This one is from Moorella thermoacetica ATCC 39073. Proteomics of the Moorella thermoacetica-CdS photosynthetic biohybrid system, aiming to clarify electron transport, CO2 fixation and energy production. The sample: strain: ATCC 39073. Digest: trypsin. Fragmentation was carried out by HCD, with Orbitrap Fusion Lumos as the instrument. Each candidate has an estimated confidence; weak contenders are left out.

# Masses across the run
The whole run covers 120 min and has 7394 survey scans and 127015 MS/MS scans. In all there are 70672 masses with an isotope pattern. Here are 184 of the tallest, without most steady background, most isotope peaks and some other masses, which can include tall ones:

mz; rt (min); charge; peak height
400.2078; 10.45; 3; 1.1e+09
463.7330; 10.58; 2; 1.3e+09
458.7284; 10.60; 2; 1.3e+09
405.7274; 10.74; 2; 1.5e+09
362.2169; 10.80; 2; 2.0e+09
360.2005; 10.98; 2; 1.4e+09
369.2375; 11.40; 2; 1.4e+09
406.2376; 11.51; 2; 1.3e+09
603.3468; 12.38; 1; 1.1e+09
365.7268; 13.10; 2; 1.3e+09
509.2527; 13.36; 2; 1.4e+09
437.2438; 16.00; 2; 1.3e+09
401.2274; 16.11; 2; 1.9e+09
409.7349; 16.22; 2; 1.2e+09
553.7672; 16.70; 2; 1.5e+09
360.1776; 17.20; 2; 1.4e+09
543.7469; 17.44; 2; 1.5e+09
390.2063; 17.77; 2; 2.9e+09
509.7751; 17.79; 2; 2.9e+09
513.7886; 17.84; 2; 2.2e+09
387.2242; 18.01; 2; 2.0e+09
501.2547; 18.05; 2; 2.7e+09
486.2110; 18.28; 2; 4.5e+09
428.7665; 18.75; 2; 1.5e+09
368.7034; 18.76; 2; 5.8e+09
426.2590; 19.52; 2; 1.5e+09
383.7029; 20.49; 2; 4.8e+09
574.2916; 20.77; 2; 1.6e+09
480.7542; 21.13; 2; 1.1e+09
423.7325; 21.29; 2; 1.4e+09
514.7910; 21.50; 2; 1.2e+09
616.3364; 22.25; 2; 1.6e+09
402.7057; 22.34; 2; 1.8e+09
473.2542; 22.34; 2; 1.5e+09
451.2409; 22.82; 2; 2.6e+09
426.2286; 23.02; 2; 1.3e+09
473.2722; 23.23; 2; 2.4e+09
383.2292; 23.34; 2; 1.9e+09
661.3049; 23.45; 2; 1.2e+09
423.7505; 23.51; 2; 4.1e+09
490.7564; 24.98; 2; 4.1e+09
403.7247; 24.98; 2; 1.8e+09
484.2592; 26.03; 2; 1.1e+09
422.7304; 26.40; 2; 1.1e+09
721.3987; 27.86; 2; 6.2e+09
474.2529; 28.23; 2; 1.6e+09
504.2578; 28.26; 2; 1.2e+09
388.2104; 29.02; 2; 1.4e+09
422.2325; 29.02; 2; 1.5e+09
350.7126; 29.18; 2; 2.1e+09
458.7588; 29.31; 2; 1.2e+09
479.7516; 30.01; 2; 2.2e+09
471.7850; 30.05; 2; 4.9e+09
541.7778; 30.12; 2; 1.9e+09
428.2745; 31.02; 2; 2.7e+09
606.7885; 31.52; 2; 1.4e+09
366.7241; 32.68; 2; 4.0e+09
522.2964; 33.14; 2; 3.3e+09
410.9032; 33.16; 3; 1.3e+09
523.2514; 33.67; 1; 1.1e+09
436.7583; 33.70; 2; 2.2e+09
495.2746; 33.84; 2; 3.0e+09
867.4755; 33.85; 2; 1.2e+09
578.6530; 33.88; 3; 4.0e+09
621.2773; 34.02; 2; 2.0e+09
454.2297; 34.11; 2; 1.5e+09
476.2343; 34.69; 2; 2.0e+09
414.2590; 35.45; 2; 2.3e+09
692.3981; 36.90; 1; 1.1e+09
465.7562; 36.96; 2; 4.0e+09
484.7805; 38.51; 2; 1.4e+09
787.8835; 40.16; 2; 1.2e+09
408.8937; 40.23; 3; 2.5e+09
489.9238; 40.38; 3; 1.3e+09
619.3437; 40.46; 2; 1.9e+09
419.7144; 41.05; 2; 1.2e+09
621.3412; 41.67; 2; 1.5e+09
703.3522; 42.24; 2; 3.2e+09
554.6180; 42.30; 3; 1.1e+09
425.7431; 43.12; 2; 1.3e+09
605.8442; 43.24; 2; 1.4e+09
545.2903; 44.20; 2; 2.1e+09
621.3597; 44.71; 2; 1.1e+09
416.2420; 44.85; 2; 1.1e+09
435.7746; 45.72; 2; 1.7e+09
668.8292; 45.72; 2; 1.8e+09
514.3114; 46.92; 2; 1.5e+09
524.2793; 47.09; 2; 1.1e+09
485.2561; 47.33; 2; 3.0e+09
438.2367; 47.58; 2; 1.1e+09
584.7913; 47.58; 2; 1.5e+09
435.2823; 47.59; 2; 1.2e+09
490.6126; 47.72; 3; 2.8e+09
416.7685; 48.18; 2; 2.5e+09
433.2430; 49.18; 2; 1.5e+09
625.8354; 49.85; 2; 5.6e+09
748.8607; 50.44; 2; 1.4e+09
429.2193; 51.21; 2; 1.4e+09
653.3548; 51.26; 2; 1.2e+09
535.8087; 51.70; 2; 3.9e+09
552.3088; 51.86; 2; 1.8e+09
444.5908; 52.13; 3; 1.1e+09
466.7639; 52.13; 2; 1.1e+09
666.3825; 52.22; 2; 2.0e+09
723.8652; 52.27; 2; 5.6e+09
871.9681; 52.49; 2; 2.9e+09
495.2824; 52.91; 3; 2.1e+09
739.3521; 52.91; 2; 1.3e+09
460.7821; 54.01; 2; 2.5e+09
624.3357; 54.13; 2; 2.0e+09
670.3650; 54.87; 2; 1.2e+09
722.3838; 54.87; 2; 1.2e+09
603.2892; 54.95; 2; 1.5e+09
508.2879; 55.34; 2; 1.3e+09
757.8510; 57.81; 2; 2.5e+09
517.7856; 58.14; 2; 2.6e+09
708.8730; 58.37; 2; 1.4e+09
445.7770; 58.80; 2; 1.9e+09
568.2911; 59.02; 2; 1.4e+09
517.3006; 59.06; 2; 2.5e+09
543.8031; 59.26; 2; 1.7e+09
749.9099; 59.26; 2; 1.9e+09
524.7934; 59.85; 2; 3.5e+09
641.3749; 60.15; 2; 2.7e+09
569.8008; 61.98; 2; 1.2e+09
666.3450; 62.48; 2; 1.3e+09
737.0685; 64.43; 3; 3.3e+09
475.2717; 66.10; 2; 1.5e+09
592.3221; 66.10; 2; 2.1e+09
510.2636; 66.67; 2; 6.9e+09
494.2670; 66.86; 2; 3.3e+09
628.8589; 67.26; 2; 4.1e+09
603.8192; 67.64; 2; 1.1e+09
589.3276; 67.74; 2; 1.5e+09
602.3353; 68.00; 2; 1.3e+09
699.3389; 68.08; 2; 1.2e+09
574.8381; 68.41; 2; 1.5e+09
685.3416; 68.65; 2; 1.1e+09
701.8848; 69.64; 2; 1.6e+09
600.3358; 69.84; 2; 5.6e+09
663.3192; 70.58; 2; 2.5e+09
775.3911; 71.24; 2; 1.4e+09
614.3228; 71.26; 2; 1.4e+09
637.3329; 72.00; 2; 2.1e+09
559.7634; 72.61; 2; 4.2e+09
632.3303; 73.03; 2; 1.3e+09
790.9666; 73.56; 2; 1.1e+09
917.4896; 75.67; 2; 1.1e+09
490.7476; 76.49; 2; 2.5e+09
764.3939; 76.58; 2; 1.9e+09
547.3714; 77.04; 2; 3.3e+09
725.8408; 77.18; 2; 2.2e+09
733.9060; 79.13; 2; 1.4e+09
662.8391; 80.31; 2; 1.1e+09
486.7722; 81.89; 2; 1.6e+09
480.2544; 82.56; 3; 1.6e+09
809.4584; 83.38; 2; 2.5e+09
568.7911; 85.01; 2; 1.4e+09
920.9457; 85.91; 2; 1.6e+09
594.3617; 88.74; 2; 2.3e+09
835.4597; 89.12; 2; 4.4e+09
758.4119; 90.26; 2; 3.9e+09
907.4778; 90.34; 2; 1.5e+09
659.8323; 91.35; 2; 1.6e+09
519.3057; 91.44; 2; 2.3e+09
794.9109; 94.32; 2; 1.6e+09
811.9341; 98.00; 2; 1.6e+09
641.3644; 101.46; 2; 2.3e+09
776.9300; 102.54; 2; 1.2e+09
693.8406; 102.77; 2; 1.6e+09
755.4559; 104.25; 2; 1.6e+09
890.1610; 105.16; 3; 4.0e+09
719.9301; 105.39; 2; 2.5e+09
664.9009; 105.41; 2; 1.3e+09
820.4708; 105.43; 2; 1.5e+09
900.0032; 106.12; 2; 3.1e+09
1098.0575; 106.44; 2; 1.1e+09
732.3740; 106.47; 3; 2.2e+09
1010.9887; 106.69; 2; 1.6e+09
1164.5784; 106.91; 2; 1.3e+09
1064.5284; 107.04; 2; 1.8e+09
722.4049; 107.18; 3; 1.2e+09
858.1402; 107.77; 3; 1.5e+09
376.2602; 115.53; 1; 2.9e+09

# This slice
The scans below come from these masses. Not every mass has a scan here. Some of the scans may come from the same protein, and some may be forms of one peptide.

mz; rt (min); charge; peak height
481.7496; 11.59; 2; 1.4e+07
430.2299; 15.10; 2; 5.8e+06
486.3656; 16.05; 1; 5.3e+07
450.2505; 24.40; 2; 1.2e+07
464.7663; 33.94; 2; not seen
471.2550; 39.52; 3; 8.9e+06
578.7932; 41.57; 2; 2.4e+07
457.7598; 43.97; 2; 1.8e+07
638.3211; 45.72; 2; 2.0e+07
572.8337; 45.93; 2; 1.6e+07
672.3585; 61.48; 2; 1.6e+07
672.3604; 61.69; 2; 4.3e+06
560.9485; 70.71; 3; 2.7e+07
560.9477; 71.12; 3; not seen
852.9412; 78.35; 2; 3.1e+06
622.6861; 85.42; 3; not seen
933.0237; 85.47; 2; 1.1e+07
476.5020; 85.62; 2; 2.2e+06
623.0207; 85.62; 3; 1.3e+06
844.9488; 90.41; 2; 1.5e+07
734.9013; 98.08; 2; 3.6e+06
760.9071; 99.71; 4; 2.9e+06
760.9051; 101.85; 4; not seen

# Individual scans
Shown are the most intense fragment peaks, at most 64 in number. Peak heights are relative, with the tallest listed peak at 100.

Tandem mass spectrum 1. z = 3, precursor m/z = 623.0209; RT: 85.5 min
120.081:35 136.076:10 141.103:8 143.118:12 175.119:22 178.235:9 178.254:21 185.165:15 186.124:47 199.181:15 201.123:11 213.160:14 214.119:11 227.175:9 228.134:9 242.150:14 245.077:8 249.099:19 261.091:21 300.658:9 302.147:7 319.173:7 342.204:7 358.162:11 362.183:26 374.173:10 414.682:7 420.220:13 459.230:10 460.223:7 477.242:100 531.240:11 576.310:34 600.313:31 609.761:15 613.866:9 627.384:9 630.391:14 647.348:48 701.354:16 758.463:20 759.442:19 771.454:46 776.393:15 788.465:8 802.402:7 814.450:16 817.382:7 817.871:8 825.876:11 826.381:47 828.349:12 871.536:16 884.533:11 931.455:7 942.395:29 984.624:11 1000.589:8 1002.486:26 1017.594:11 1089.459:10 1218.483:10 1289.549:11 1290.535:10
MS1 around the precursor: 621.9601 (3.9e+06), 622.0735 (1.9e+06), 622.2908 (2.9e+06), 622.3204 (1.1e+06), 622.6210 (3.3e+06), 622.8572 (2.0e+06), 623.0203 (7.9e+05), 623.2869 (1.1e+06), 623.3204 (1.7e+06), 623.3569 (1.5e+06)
Fragment ions:
- 175.119: y1
- 185.165: a2
- 213.160: b2
- 300.658: y5(2+)
- 600.313: y5
- 647.348: y12-H2O(2+)
- 701.354: y6
- 814.450: y7
Call: VLILDEPTAVLTPQEAR selected as M+2
Reliability: 80%

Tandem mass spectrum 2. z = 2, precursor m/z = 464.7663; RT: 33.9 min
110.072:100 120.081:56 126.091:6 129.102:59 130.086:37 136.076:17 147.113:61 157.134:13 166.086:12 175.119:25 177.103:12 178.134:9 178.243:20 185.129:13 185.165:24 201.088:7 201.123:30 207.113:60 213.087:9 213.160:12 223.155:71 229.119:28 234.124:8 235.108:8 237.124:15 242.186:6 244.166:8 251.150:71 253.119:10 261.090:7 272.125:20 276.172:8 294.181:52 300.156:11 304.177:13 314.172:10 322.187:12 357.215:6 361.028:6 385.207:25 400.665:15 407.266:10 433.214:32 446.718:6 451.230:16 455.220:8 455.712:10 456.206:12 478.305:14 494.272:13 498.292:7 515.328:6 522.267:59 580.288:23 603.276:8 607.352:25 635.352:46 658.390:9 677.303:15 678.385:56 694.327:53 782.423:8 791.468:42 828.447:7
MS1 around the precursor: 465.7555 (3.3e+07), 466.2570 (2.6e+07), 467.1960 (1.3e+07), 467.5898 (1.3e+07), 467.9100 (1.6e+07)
Fragment ions:
- 110.072: Imm-H
- 120.081: Imm-F
- 129.102: y1-H2O
- 130.086: y1-NH3
- 147.113: y1
- 157.134: internal LA-CO
- 185.129: internal LA
- 201.088: internal AE
- 223.155: a2
- 251.150: b2
- 272.125: internal AEA
- 276.172: y2-H2O
- 294.181: y2
- 304.177: y5(2+)
- 314.172: internal LAE
- 322.187: b3
- 385.207: internal LAEA
- 407.266: y3
- 433.214: b4-H2O
- 451.230: b4
- 478.305: y4
- 494.272: a5
- 522.267: b5
- 607.352: y5
- 635.352: b6
- 678.385: y6
- 782.423: b7
- 791.468: y7
Call: HLAEALFK
Reliability: 99%

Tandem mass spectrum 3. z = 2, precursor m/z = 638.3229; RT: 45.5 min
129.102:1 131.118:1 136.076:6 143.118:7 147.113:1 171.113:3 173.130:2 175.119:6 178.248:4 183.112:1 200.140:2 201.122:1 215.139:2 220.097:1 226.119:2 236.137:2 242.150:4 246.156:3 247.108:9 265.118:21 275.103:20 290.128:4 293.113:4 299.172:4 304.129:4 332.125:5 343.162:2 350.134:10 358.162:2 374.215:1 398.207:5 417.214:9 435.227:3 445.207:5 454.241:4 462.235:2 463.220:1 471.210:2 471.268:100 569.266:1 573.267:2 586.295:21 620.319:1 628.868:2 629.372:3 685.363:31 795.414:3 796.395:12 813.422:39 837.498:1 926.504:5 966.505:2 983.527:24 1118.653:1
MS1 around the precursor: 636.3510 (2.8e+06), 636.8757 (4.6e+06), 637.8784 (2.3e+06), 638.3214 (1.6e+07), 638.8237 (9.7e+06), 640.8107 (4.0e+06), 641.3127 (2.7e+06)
Fragment ions:
- 136.076: Imm-Y
- 143.118: internal GL-CO
- 171.113: internal GL
- 175.119: y1
- 226.119: internal PQ
- 242.150: internal LQ
- 246.156: y2
- 265.118: a2
- 275.103: b2-H2O
- 293.113: b2
- 299.172: internal GLQ
- 332.125: b3-H2O
- 343.162: internal QVD
- 350.134: b3
- 374.215: y3
- 398.207: y7-H2O(2+)
- 435.227: a4
- 445.207: b4-H2O
- 454.241: y4-NH3
- 462.235: internal YGLQ
- 463.220: b4
- 471.268: y4
- 569.266: y5-NH3
- 573.267: b5-H2O
- 586.295: y5
- 685.363: y6
- 795.414: y7-H2O
- 796.395: y7-NH3
- 813.422: y7
- 926.504: y8
- 966.505: y9-NH3
- 983.527: y9
Call: EYGLQVDPQAR
Reliability: 99%

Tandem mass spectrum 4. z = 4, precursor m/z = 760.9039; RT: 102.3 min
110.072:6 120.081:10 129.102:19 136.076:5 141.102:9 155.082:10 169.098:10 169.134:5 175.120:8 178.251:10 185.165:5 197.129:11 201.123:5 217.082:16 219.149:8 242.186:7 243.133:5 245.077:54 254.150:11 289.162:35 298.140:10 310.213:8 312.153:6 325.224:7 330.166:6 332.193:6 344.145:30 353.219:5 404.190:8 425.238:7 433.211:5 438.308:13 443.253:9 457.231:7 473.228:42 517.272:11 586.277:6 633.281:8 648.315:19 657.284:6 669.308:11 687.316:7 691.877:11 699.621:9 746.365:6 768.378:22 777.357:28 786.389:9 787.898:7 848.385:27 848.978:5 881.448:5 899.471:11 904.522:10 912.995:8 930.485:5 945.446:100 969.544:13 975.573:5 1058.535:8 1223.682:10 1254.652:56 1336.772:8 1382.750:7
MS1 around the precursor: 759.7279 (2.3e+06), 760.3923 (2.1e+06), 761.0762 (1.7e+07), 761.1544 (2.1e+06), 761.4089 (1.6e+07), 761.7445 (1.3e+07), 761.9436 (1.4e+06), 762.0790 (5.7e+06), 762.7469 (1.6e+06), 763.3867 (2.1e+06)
Fragment ions:
- 110.072: Imm-H
- 120.081: Imm-F
- 129.102: y1-H2O
- 219.149: a2
- 332.193: y4
- 457.231: y10-NH3(2+)
- 633.281: y7
- 746.365: y8
- 787.898: y16(2+)
- 930.485: y10
Call: VFPGVVANEGVNLAVHAGEIHALLGEN[Deamidated]GAGK
Reliability: 55%

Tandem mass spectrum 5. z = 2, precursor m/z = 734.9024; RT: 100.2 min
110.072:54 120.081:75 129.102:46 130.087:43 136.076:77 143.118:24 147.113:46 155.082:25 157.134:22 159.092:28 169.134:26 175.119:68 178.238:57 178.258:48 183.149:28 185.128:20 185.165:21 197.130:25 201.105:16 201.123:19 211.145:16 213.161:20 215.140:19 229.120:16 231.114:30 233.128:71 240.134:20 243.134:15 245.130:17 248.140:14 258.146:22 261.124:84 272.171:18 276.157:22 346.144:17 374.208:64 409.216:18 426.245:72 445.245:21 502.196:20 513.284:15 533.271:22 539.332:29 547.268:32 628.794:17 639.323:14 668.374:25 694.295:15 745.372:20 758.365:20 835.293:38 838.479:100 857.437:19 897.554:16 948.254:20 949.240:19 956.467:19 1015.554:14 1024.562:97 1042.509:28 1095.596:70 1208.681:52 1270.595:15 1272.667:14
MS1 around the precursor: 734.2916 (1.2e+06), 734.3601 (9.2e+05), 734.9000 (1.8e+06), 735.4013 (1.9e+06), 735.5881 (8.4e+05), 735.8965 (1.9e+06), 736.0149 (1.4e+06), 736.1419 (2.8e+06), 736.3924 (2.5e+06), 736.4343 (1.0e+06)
Fragment ions:
- 136.076: Imm-Y
- 155.082: internal PG
- 157.134: internal LA-CO
- 159.092: Imm-W
- 175.119: y1
- 183.149: internal LP-CO
- 185.128: internal LA
- 211.145: internal LP
- 215.140: internal LE-CO
- 233.128: a2
- 243.134: internal LE
- 261.124: b2
- 374.208: b3
- 409.216: y4-NH3
- 426.245: y4
- 445.245: b4
- 539.332: y5
- 668.374: y6
- 838.479: y8
- 1024.562: y9
- 1095.596: y10
- 1208.681: y11
Call: PYLAWGLELPPGR
Reliability: 99%

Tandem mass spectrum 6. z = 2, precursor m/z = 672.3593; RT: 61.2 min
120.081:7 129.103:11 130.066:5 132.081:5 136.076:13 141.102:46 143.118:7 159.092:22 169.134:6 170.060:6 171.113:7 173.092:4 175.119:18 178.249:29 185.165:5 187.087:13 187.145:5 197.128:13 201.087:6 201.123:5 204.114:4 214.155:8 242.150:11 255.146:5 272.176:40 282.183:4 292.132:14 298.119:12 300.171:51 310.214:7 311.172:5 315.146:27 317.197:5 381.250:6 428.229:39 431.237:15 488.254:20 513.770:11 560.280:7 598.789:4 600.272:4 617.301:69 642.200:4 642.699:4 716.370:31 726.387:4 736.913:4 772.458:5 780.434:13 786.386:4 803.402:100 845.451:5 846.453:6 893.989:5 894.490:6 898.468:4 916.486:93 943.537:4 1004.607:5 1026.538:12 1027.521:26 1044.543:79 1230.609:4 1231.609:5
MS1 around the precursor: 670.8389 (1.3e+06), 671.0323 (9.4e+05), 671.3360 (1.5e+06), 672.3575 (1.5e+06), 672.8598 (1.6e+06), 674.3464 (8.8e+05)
Fragment ions:
- 159.092: Imm-W
- 175.119: y1
- 201.123: internal LS
- 214.155: internal QL-CO
- 242.150: internal QL
- 272.176: a2
- 300.171: b2
- 315.146: internal WQ
- 428.229: b3
- 431.237: y3
- 513.770: y9-H2O(2+)
- 560.280: y4
- 600.272: y5-NH3
- 617.301: y5
- 716.370: y6
- 803.402: y7
- 898.468: y8-H2O
- 916.486: y8
- 1026.538: y9-H2O
- 1027.521: y9-NH3
- 1044.543: y9
Call: IWQLSVGEQQR
Reliability: 99%

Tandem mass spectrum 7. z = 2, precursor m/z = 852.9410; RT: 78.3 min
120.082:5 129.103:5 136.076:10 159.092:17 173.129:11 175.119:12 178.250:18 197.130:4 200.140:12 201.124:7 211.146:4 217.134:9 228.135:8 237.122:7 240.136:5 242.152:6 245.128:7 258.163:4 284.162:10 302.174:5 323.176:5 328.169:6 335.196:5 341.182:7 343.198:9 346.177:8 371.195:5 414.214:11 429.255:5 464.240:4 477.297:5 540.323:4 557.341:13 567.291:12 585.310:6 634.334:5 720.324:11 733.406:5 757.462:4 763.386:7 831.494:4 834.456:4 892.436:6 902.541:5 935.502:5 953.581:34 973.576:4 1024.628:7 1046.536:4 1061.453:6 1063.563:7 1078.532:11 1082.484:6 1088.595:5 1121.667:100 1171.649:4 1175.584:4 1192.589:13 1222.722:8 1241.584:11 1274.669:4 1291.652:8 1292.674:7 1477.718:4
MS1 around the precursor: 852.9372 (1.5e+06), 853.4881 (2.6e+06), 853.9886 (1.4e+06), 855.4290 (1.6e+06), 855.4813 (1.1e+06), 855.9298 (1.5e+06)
Fragment ions:
- 175.119: y1
- 242.152: b2
- 343.198: a3
- 371.195: b3
- 831.494: y7
- 902.541: y8
- 973.576: y9
- 1088.595: y10
Call: LQEVM[Oxidation]DAADTITILR
Reliability: 90%

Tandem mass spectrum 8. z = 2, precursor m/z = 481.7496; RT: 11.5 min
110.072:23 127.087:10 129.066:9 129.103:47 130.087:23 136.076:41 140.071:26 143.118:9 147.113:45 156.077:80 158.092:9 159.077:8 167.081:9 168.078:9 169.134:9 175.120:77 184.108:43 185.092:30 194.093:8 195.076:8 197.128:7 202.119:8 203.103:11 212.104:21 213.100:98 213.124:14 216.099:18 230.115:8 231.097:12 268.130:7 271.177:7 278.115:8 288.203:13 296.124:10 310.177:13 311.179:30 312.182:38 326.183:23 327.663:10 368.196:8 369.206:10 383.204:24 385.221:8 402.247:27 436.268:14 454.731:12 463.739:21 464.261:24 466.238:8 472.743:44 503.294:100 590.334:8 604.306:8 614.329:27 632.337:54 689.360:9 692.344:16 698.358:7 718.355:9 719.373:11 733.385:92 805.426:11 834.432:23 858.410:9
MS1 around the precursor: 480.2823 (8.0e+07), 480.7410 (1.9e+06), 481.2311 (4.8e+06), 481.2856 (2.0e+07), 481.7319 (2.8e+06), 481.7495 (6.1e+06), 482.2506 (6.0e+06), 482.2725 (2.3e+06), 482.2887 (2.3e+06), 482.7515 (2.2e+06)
Fragment ions:
- 158.092: y1-NH3
- 175.120: y1
- 202.119: a2
- 212.104: b2-H2O
- 230.115: b2
- 271.177: y2-NH3
- 288.203: y2
- 385.221: y3-NH3
- 402.247: y3
- 472.743: prec-H2O(2+)
- 503.294: y4
- 614.329: y5-H2O
- 632.337: y5
- 733.385: y6
- 834.432: y7
Call: QTTETNIR
Reliability: 99%

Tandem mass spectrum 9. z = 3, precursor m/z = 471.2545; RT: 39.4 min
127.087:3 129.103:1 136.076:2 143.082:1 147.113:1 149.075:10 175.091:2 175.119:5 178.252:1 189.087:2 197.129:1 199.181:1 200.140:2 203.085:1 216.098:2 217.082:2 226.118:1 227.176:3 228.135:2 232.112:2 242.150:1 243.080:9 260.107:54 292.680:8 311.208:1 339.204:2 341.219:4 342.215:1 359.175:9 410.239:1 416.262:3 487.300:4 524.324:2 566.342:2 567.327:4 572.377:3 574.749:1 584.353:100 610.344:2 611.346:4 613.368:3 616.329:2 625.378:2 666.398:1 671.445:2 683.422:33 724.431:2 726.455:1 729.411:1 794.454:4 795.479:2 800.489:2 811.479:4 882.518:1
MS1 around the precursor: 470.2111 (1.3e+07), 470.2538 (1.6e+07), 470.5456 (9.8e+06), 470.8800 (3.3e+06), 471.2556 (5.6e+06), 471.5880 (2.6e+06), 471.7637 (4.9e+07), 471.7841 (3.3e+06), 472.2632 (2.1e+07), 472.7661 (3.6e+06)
Fragment ions:
- 175.091: a2
- 175.119: y1
- 203.085: b2
- 625.378: y5
- 795.479: y7
- 882.518: y8
Call: AMVNNSGLTLHVR
Reliability: 90%
Further peaks fit a co-eluting peptide: MQVPAGLAR, 2+, precursor 471.76. Ions: b2 260.107, b3 359.175, y4 416.262, y5 487.300, y6 584.353, y7 683.422, y8 811.479

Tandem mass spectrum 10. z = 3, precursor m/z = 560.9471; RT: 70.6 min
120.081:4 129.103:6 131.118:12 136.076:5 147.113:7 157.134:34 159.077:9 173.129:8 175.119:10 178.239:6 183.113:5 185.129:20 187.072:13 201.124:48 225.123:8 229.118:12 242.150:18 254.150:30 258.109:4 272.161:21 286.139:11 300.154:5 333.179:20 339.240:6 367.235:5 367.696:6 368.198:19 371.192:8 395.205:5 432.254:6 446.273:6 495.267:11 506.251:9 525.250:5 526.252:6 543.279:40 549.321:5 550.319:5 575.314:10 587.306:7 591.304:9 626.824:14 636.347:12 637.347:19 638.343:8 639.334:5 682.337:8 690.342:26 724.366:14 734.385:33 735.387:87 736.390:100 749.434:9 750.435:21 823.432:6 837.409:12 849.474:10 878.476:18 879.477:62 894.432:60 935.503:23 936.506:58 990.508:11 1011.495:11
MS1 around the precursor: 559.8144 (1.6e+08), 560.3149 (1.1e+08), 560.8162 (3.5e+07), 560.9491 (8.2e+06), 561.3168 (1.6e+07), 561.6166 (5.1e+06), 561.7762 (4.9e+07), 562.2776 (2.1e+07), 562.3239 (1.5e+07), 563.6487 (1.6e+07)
Fragment ions:
- 120.081: Imm-F
- 159.077: a2
- 175.119: y1
- 187.072: b2
- 272.161: a3
- 300.154: b3
- 506.251: y8(2+)
- 587.306: y4
- 591.304: y10(2+)
- 626.824: y11(2+)
- 682.337: y12-H2O(2+)
- 724.366: y5
- 823.432: y6
- 1011.495: y8
Call: DAIEAGIGMVHQHFR
Reliability: 90%
Further peaks fit a co-eluting peptide: DLGFDEIASR, 2+, precursor 561.77. Ions: b2 229.118, b3 286.139, y4 446.273, y5 575.314, y6 690.342, y7 837.409, y8 894.432

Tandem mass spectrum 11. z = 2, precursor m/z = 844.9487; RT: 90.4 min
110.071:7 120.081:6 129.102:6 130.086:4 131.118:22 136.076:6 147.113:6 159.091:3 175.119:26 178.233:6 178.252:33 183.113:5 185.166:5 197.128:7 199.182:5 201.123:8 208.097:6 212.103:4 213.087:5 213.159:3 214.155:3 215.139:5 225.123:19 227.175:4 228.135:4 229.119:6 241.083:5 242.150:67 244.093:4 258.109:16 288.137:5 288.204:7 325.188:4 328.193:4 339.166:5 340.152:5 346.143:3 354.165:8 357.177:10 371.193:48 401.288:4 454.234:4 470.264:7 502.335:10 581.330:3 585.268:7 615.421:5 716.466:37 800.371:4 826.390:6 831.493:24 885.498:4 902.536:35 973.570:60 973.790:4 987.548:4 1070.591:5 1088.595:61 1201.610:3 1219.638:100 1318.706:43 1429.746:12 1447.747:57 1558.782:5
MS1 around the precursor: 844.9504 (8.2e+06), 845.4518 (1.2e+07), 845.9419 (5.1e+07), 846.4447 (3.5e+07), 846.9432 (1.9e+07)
Against scan 7, this peptide measures about 15.98 Da lighter. Shared peaks include scan 7's b2, b3, y1, y7, y8, y9 and y10.
Fragment ions:
- 175.119: y1
- 197.128: internal TI-H2O
- 199.182: internal IL-CO
- 201.123: internal EV-CO
- 214.155: a2
- 215.139: internal TI
- 225.123: b2-NH3
- 227.175: internal IL
- 229.119: internal EV
- 242.150: b2
- 258.109: internal QE
- 288.204: y2
- 339.166: internal QEV-H2O
- 346.143: internal VMD
- 354.165: b3-NH3
- 357.177: internal QEV
- 371.193: b3
- 401.288: y3
- 470.264: b4
- 502.335: y4
- 615.421: y5
- 716.466: y6
- 831.493: y7
- 885.498: y8-NH3
- 902.536: y8
- 973.570: y9
- 1070.591: y10-H2O
- 1088.595: y10
- 1219.638: y11
- 1318.706: y12
- 1429.746: y13-H2O
- 1447.747: y13
- 1558.782: y14-NH3
Call: LQEVMDAADTITILR
Reliability: 99%

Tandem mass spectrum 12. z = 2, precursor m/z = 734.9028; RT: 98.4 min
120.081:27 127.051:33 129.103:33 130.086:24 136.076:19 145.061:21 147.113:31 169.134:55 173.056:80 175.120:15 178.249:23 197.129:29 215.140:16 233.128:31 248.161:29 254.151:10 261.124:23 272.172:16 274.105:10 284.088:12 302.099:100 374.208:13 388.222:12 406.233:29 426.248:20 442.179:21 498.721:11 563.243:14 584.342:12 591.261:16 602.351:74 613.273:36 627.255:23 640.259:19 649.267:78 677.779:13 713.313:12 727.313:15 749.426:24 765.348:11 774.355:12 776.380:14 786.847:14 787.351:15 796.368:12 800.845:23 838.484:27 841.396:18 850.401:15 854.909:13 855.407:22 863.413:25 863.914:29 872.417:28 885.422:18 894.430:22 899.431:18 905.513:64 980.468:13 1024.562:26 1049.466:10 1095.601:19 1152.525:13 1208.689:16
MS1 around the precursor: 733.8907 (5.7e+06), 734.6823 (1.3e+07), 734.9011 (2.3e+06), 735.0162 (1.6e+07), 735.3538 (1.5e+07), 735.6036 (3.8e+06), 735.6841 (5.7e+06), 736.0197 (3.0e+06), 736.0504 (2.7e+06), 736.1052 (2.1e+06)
Same precursor as scan 5, but 2 min earlier. Shared peaks include that scan's b2, b3, y1, y4, y8, y9, y10 and y11.
Fragment ions:
- 136.076: Imm-Y
- 175.120: y1
- 233.128: a2
- 261.124: b2
- 374.208: b3
- 426.248: y4
- 838.484: y8
- 1024.562: y9
- 1095.601: y10
- 1208.689: y11
Call: PYLAWGLELPPGR
Reliability: 85%

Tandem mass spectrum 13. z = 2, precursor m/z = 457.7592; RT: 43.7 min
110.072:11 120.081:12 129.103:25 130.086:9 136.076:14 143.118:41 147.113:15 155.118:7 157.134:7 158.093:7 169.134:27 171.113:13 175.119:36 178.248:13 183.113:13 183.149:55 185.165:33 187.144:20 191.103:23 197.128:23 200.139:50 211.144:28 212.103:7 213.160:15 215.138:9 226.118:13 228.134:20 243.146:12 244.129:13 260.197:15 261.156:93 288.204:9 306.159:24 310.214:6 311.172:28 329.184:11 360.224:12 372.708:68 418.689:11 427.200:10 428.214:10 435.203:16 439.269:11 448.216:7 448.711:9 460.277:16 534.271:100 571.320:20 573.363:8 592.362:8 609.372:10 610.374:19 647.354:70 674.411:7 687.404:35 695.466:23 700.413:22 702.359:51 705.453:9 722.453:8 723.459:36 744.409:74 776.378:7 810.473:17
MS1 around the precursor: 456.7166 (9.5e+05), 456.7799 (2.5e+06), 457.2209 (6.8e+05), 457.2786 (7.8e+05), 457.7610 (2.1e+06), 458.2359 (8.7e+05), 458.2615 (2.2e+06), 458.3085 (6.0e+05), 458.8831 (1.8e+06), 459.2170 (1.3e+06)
Fragment ions:
- 143.118: a2
- 158.093: y1-NH3
- 171.113: b2
- 175.119: y1
- 306.159: y2
- 310.214: internal VPL
- 372.708: y6(2+)
- 435.203: y3
- 534.271: y4
- 647.354: y5
- 744.409: y6
Call: AVPLVEMR
Reliability: 99%

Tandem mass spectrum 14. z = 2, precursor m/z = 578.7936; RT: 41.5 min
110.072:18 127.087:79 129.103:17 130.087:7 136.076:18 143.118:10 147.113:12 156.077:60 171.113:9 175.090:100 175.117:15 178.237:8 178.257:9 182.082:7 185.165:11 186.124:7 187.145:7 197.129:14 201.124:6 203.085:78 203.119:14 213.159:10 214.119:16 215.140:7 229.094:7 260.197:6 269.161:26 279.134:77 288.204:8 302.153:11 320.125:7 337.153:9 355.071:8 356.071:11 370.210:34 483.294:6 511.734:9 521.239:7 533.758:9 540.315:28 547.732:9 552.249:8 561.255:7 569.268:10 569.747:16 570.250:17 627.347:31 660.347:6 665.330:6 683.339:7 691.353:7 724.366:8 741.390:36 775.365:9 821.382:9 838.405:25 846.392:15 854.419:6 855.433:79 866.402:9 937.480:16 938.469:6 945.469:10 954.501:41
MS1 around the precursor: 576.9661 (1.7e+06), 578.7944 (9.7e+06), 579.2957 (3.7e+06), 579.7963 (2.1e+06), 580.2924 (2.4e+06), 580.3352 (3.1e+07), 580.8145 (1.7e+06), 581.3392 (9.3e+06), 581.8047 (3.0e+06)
Compared with scan 9, the neutral mass is about 255.17 Da lighter. The peaks in common include that scan's b2. Moved by the same mass: that scan's y5 to 370.210 (y3 here), y7 to 540.315 (y5 here), y8 to 627.347 (y6 here).
Fragment ions:
- 110.072: Imm-H
- 143.118: internal GL-CO
- 156.077: y1
- 171.113: internal GL
- 175.090: a2
- 186.124: internal VN-CO
- 187.145: internal LT-CO
- 197.129: internal LT-H2O
- 203.085: b2
- 214.119: internal VN
- 215.140: internal LT
- 229.094: internal NN
- 269.161: y2
- 302.153: b3
- 370.210: y3
- 483.294: y4
- 540.315: y5
- 627.347: y6
- 724.366: y7-NH3
- 741.390: y7
- 838.405: y8-NH3
- 855.433: y8
- 937.480: y9-NH3
- 954.501: y9
Call: AMVNNSGLTLH
Reliability: 99%

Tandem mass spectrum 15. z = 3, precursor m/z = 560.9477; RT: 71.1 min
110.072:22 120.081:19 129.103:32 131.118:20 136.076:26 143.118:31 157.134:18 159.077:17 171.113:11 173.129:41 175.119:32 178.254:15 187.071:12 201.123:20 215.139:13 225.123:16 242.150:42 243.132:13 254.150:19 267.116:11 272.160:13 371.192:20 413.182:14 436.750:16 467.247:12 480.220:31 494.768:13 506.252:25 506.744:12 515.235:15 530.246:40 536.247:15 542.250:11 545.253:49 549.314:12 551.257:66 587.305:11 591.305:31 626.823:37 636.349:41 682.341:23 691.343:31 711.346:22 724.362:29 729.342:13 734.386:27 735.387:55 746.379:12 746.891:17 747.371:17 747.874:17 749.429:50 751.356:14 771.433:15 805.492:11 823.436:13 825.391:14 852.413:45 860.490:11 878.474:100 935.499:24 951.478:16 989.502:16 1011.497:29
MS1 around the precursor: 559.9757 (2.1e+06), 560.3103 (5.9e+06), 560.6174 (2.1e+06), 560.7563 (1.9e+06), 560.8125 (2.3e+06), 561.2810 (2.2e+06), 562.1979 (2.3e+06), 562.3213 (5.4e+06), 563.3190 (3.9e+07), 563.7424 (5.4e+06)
The same precursor as scan 10. The peaks in common include scan 10's y1, y4, y5, y6, y8, y8(2+), y10(2+) and y11(2+).
Fragment ions:
- 110.072: Imm-H
- 120.081: Imm-F
- 159.077: a2
- 175.119: y1
- 187.071: b2
- 272.160: a3
- 506.252: y8(2+)
- 587.305: y4
- 591.305: y10(2+)
- 626.823: y11(2+)
- 682.341: y12-H2O(2+)
- 691.343: y12(2+)
- 724.362: y5
- 747.874: y13(2+)
- 823.436: y6
- 1011.497: y8
Call: DAIEAGIGMVHQHFR
Reliability: 99%
Further peaks fit a co-eluting peptide: LQELSFLNR, 2+, precursor 560.31. Ions: b2 242.150, b3 371.192, y4 549.314, y5 636.349, y6 749.429, y7 878.474

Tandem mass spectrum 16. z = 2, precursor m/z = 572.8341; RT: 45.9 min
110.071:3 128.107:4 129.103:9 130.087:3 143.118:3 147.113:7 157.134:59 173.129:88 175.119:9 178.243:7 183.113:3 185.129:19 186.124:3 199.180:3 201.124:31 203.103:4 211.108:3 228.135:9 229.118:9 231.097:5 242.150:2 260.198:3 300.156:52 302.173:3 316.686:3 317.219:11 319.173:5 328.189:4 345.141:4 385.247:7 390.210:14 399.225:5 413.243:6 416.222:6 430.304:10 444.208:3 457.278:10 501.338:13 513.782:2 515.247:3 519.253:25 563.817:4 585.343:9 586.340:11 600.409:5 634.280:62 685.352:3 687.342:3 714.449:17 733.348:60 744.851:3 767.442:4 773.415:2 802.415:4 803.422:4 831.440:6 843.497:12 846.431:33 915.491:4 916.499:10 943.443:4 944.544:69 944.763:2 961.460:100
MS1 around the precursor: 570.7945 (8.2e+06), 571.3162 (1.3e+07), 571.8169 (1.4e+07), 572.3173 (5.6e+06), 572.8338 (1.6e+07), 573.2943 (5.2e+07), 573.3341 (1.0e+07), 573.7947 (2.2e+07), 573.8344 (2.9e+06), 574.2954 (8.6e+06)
Fragment ions:
- 129.103: y1-H2O
- 130.087: y1-NH3
- 147.113: y1
- 173.129: a2
- 183.113: b2-H2O
- 201.124: b2
- 242.150: internal ALG
- 260.198: y2
- 302.173: b3
- 317.219: y3
- 345.141: internal TEN
- 413.243: y8-H2O(2+)
- 430.304: y4
- 444.208: internal VTEN
- 501.338: y5
- 600.409: y6
- 714.449: y7
- 843.497: y8
- 944.544: y9
Call: TVTENVALGLK
Reliability: 99%

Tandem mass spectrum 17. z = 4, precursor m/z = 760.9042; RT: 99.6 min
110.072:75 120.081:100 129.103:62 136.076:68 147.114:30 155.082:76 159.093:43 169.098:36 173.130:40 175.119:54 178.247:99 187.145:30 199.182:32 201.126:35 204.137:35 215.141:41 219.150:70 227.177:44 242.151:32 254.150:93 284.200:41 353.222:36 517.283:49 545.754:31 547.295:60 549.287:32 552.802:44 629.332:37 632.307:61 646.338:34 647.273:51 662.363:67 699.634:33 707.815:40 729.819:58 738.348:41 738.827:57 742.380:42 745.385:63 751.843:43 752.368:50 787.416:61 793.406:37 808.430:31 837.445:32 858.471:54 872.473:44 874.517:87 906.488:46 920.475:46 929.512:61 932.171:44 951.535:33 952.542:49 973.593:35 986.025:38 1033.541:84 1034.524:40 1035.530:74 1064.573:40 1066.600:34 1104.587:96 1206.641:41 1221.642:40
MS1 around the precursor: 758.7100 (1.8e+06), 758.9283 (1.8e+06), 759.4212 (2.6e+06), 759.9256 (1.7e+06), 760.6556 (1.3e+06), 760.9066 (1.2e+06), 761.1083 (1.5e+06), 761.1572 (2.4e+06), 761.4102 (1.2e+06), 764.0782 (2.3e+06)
Fragment ions:
- 110.072: Imm-H
- 120.081: Imm-F
- 129.103: y1-H2O
- 147.114: y1
- 204.137: y2
- 219.150: a2
- 254.150: internal PGV
- 284.200: internal LAV
- 353.222: internal PGVV
- 632.307: y7
- 646.338: y13-NH3(2+)
- 745.385: y8
- 787.416: y16(2+)
- 858.471: y9
- 872.473: y18(2+)
- 929.512: y10
- 932.171: y29(3+)
- 1064.573: y22(2+)
- 1221.642: y25(2+)
Call: VFPGVVANEGVN[Deamidated]LAVHAGEIHALLGENGAGK
Reliability: 40%
Close rivals: VFPGVVAN[Deamidated]EGVNLAVHAGEIHALLGENGAGK (prob. 25%); VFPGVVANEGVNLAVHAGEIHALLGENGAGK selected as M+1 (prob. 10%)

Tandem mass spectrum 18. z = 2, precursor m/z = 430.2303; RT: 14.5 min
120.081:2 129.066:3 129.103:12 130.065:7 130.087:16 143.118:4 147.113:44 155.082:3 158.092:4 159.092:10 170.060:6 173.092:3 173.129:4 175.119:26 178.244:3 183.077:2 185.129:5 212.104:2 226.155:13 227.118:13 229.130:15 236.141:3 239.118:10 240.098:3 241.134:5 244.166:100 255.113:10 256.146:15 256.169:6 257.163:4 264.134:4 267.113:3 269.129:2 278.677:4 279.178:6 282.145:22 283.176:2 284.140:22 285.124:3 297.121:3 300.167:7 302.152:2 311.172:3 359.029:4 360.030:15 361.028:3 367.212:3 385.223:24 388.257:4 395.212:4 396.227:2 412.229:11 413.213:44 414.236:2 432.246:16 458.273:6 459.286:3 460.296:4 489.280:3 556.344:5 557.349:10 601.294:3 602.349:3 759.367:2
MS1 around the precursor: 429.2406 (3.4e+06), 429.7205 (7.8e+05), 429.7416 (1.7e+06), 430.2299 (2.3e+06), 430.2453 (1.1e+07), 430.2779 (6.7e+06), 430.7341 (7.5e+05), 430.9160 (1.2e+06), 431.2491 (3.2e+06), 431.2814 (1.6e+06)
Fragment ions:
- 129.103: y1-H2O
- 130.087: y1-NH3
- 147.113: y1
- 240.098: b2-H2O
- 297.121: b3-H2O
- 414.236: y4-H2O
- 432.246: y4
- 602.349: y6
Call: EQGIPSTK
Reliability: 50%

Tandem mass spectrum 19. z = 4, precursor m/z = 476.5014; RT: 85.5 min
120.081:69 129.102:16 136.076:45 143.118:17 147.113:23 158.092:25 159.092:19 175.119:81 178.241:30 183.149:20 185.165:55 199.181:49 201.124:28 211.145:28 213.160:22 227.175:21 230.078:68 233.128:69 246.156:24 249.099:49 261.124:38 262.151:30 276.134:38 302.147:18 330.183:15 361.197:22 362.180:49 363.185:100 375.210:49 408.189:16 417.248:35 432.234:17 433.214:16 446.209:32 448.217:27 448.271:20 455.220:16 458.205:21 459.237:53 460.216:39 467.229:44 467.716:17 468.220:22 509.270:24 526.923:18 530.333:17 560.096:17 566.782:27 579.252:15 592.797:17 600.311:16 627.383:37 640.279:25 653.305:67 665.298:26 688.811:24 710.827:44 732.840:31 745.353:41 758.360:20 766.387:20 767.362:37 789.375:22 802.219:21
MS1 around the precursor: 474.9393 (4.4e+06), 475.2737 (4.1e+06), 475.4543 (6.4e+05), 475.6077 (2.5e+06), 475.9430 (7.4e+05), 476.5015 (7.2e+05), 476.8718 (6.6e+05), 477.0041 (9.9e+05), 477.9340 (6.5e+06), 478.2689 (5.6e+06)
Fragment ions:
- 158.092: y1-NH3
- 175.119: y1
- 185.165: a2
- 213.160: b2
- 246.156: y2
- 600.311: y5
- 732.840: y13(2+)
- 789.375: y14(2+)
Call: VLILDEPTAVLTPQEAR with a calcium ion in place of two protons (+37.947 Da); the site is not settled
Reliability: 40%

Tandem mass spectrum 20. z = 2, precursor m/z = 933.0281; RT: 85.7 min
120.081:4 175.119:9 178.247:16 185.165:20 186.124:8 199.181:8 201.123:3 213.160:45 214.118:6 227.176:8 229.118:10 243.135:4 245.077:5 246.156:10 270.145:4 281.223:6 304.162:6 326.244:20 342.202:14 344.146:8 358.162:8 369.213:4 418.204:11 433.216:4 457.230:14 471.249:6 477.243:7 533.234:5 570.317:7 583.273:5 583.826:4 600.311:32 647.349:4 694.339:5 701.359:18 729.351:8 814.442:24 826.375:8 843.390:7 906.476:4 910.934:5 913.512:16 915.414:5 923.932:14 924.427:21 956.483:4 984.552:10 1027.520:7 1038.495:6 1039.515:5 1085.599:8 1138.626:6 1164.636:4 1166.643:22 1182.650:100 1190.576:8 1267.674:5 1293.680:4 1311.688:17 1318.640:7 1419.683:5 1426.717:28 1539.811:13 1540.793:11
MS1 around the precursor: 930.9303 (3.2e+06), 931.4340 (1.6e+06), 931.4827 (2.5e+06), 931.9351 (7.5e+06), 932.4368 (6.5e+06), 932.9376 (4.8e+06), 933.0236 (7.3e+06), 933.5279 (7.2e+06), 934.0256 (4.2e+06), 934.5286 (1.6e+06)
Fragment ions:
- 175.119: y1
- 185.165: a2
- 199.181: internal LI-CO
- 201.123: internal LD-CO
- 213.160: b2
- 227.176: internal LI
- 229.118: internal LD
- 245.077: internal DE
- 246.156: y2
- 270.145: internal PTA
- 326.244: b3
- 342.202: internal ILD
- 358.162: internal LDE
- 369.213: internal PTAV
- 471.249: internal ILDE
- 600.311: y5
- 647.349: y12-H2O(2+)
- 701.359: y6
- 814.442: y7
- 913.512: y8
- 984.552: y9
- 1085.599: y10
- 1164.636: y11-H2O
- 1182.650: y11
- 1293.680: y12-H2O
- 1311.688: y12
- 1426.717: y13
- 1539.811: y14
Call: VLILDEPTAVLTPQEAR
Reliability: 99%

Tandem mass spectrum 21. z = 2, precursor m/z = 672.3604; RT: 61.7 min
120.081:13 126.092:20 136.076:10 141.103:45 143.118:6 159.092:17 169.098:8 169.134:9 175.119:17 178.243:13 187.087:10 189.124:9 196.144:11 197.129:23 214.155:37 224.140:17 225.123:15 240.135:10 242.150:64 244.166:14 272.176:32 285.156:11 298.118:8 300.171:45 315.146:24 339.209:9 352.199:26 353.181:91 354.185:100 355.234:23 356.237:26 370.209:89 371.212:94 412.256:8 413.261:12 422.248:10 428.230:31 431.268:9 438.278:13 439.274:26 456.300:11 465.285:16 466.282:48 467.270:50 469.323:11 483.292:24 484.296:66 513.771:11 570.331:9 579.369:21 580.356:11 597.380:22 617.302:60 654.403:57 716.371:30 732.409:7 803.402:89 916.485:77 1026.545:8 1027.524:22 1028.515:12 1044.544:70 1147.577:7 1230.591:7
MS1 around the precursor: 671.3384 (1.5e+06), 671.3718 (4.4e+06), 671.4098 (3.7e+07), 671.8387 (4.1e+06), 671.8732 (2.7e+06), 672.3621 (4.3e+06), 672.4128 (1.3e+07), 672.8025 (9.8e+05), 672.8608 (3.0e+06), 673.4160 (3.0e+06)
The same precursor as scan 6. The peaks in common include that scan's b2, b3, y1, y5, y6, y7, y8 and y9.
Fragment ions:
- 159.092: Imm-W
- 175.119: y1
- 272.176: a2
- 300.171: b2
- 428.230: b3
- 513.771: y9-H2O(2+)
- 617.302: y5
- 716.371: y6
- 803.402: y7
- 916.485: y8
- 1027.524: y9-NH3
- 1044.544: y9
Call: IWQLSVGEQQR
Reliability: 99%

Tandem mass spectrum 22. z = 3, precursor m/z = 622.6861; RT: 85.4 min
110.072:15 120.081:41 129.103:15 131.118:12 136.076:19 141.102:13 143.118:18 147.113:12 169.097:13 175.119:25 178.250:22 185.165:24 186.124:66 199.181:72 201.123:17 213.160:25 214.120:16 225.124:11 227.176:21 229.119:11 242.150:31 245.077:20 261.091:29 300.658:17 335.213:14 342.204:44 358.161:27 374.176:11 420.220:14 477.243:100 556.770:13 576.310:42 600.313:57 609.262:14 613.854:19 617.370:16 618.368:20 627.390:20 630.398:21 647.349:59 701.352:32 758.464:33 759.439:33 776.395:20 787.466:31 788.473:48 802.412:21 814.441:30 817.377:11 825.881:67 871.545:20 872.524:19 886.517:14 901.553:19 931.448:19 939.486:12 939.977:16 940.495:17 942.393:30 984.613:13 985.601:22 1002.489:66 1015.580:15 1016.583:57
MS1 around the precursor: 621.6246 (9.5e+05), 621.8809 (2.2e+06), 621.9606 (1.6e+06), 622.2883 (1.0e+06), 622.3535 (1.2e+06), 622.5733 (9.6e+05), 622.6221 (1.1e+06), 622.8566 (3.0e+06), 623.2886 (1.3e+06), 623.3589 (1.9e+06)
Fragment ions:
- 175.119: y1
- 185.165: a2
- 213.160: b2
- 300.658: y5(2+)
- 600.313: y5
- 647.349: y12-H2O(2+)
- 701.352: y6
- 814.441: y7
Call: VLILDEPTAVLTPQEAR selected as M+1
Reliability: 70%

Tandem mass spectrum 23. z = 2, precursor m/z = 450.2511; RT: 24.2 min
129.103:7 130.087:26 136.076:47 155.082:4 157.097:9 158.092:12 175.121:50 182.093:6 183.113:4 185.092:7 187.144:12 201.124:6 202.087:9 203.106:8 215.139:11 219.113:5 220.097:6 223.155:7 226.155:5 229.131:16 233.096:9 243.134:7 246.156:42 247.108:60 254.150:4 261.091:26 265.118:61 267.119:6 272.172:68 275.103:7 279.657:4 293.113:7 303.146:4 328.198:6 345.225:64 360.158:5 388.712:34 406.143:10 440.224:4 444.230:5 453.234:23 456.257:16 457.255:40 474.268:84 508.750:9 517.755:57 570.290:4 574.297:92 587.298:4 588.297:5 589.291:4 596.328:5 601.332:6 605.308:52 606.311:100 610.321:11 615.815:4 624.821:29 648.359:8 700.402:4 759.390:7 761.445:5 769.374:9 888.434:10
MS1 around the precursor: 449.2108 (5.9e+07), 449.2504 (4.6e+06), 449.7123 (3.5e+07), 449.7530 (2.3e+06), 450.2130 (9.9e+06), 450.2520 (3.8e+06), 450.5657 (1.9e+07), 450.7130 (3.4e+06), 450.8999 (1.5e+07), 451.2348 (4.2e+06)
Fragment ions:
- 158.092: y1-NH3
- 175.121: y1
- 182.093: b2-H2O
- 272.172: y2
- 601.332: y5
- 610.321: b6-H2O
- 700.402: y6
Call: QAVTLDPR
Reliability: 90%

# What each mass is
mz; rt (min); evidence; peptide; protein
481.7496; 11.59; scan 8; QTTETNIR; hisB
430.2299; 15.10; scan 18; EQGIPSTK (uncertain); hisB, if the peptide is right
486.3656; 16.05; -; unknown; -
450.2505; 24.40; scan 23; QAVTLDPR; hisB
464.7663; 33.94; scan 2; HLAEALFK; hisB
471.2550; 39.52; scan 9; AMVNNSGLTLHVR; hisB
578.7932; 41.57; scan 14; AMVNNSGLTLH; hisB
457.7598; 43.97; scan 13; AVPLVEMR; Nucleoside ABC transporter ATP-binding protein (Q2RH39)
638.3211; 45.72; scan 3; EYGLQVDPQAR; Nucleoside ABC transporter ATP-binding protein (Q2RH39)
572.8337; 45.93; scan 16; TVTENVALGLK; Nucleoside ABC transporter ATP-binding protein (Q2RH39)
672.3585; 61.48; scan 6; IWQLSVGEQQR; Nucleoside ABC transporter ATP-binding protein (Q2RH39)
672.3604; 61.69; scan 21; IWQLSVGEQQR; Nucleoside ABC transporter ATP-binding protein (Q2RH39)
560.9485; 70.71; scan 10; DAIEAGIGMVHQHFR; Nucleoside ABC transporter ATP-binding protein (Q2RH39)
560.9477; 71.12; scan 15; DAIEAGIGMVHQHFR; Nucleoside ABC transporter ATP-binding protein (Q2RH39)
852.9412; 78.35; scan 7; LQEVM[Oxidation]DAADTITILR; Nucleoside ABC transporter ATP-binding protein (Q2RH39)
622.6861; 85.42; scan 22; VLILDEPTAVLTPQEAR selected as M+1 (uncertain); Nucleoside ABC transporter ATP-binding protein (Q2RH39), if the peptide is right
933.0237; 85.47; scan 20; VLILDEPTAVLTPQEAR; Nucleoside ABC transporter ATP-binding protein (Q2RH39)
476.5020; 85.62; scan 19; VLILDEPTAVLTPQEAR plus a calcium ion in place of two protons (+37.947 Da), site not determined (only a guess); Nucleoside ABC transporter ATP-binding protein (Q2RH39), if the peptide is right
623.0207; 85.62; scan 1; VLILDEPTAVLTPQEAR selected as M+2 (uncertain); Nucleoside ABC transporter ATP-binding protein (Q2RH39), if the peptide is right
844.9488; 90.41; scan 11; LQEVMDAADTITILR; Nucleoside ABC transporter ATP-binding protein (Q2RH39)
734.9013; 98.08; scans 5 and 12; PYLAWGLELPPGR; hisB
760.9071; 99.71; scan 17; VFPGVVANEGVN[Deamidated]LAVHAGEIHALLGENGAGK (only a guess); Nucleoside ABC transporter ATP-binding protein (Q2RH39), if the peptide is right
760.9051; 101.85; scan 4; VFPGVVANEGVNLAVHAGEIHALLGEN[Deamidated]GAGK (uncertain); Nucleoside ABC transporter ATP-binding protein (Q2RH39), if the peptide is right

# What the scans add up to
- Scans 2, 5, 8, 9, 12, 14 and 23: 6 peptides of Imidazoleglycerol-phosphate dehydratase (hisB, Q2RGV9). These scans cover residues 10-17, 114-126, 141-153, 162-169 and 177-184 of its 196 residues. Scan 18 may belong here too.
- Scans 3, 6, 7, 10, 11, 13, 15, 16, 20 and 21: 7 peptides of Nucleoside ABC transporter ATP-binding protein (Moth_1952, Q2RH39). These scans cover residues 2-9, 76-90, 96-106, 126-147, 160-176 and 199-213 of its 505 residues. Scans 1, 4, 17, 19 and 22 may belong here too.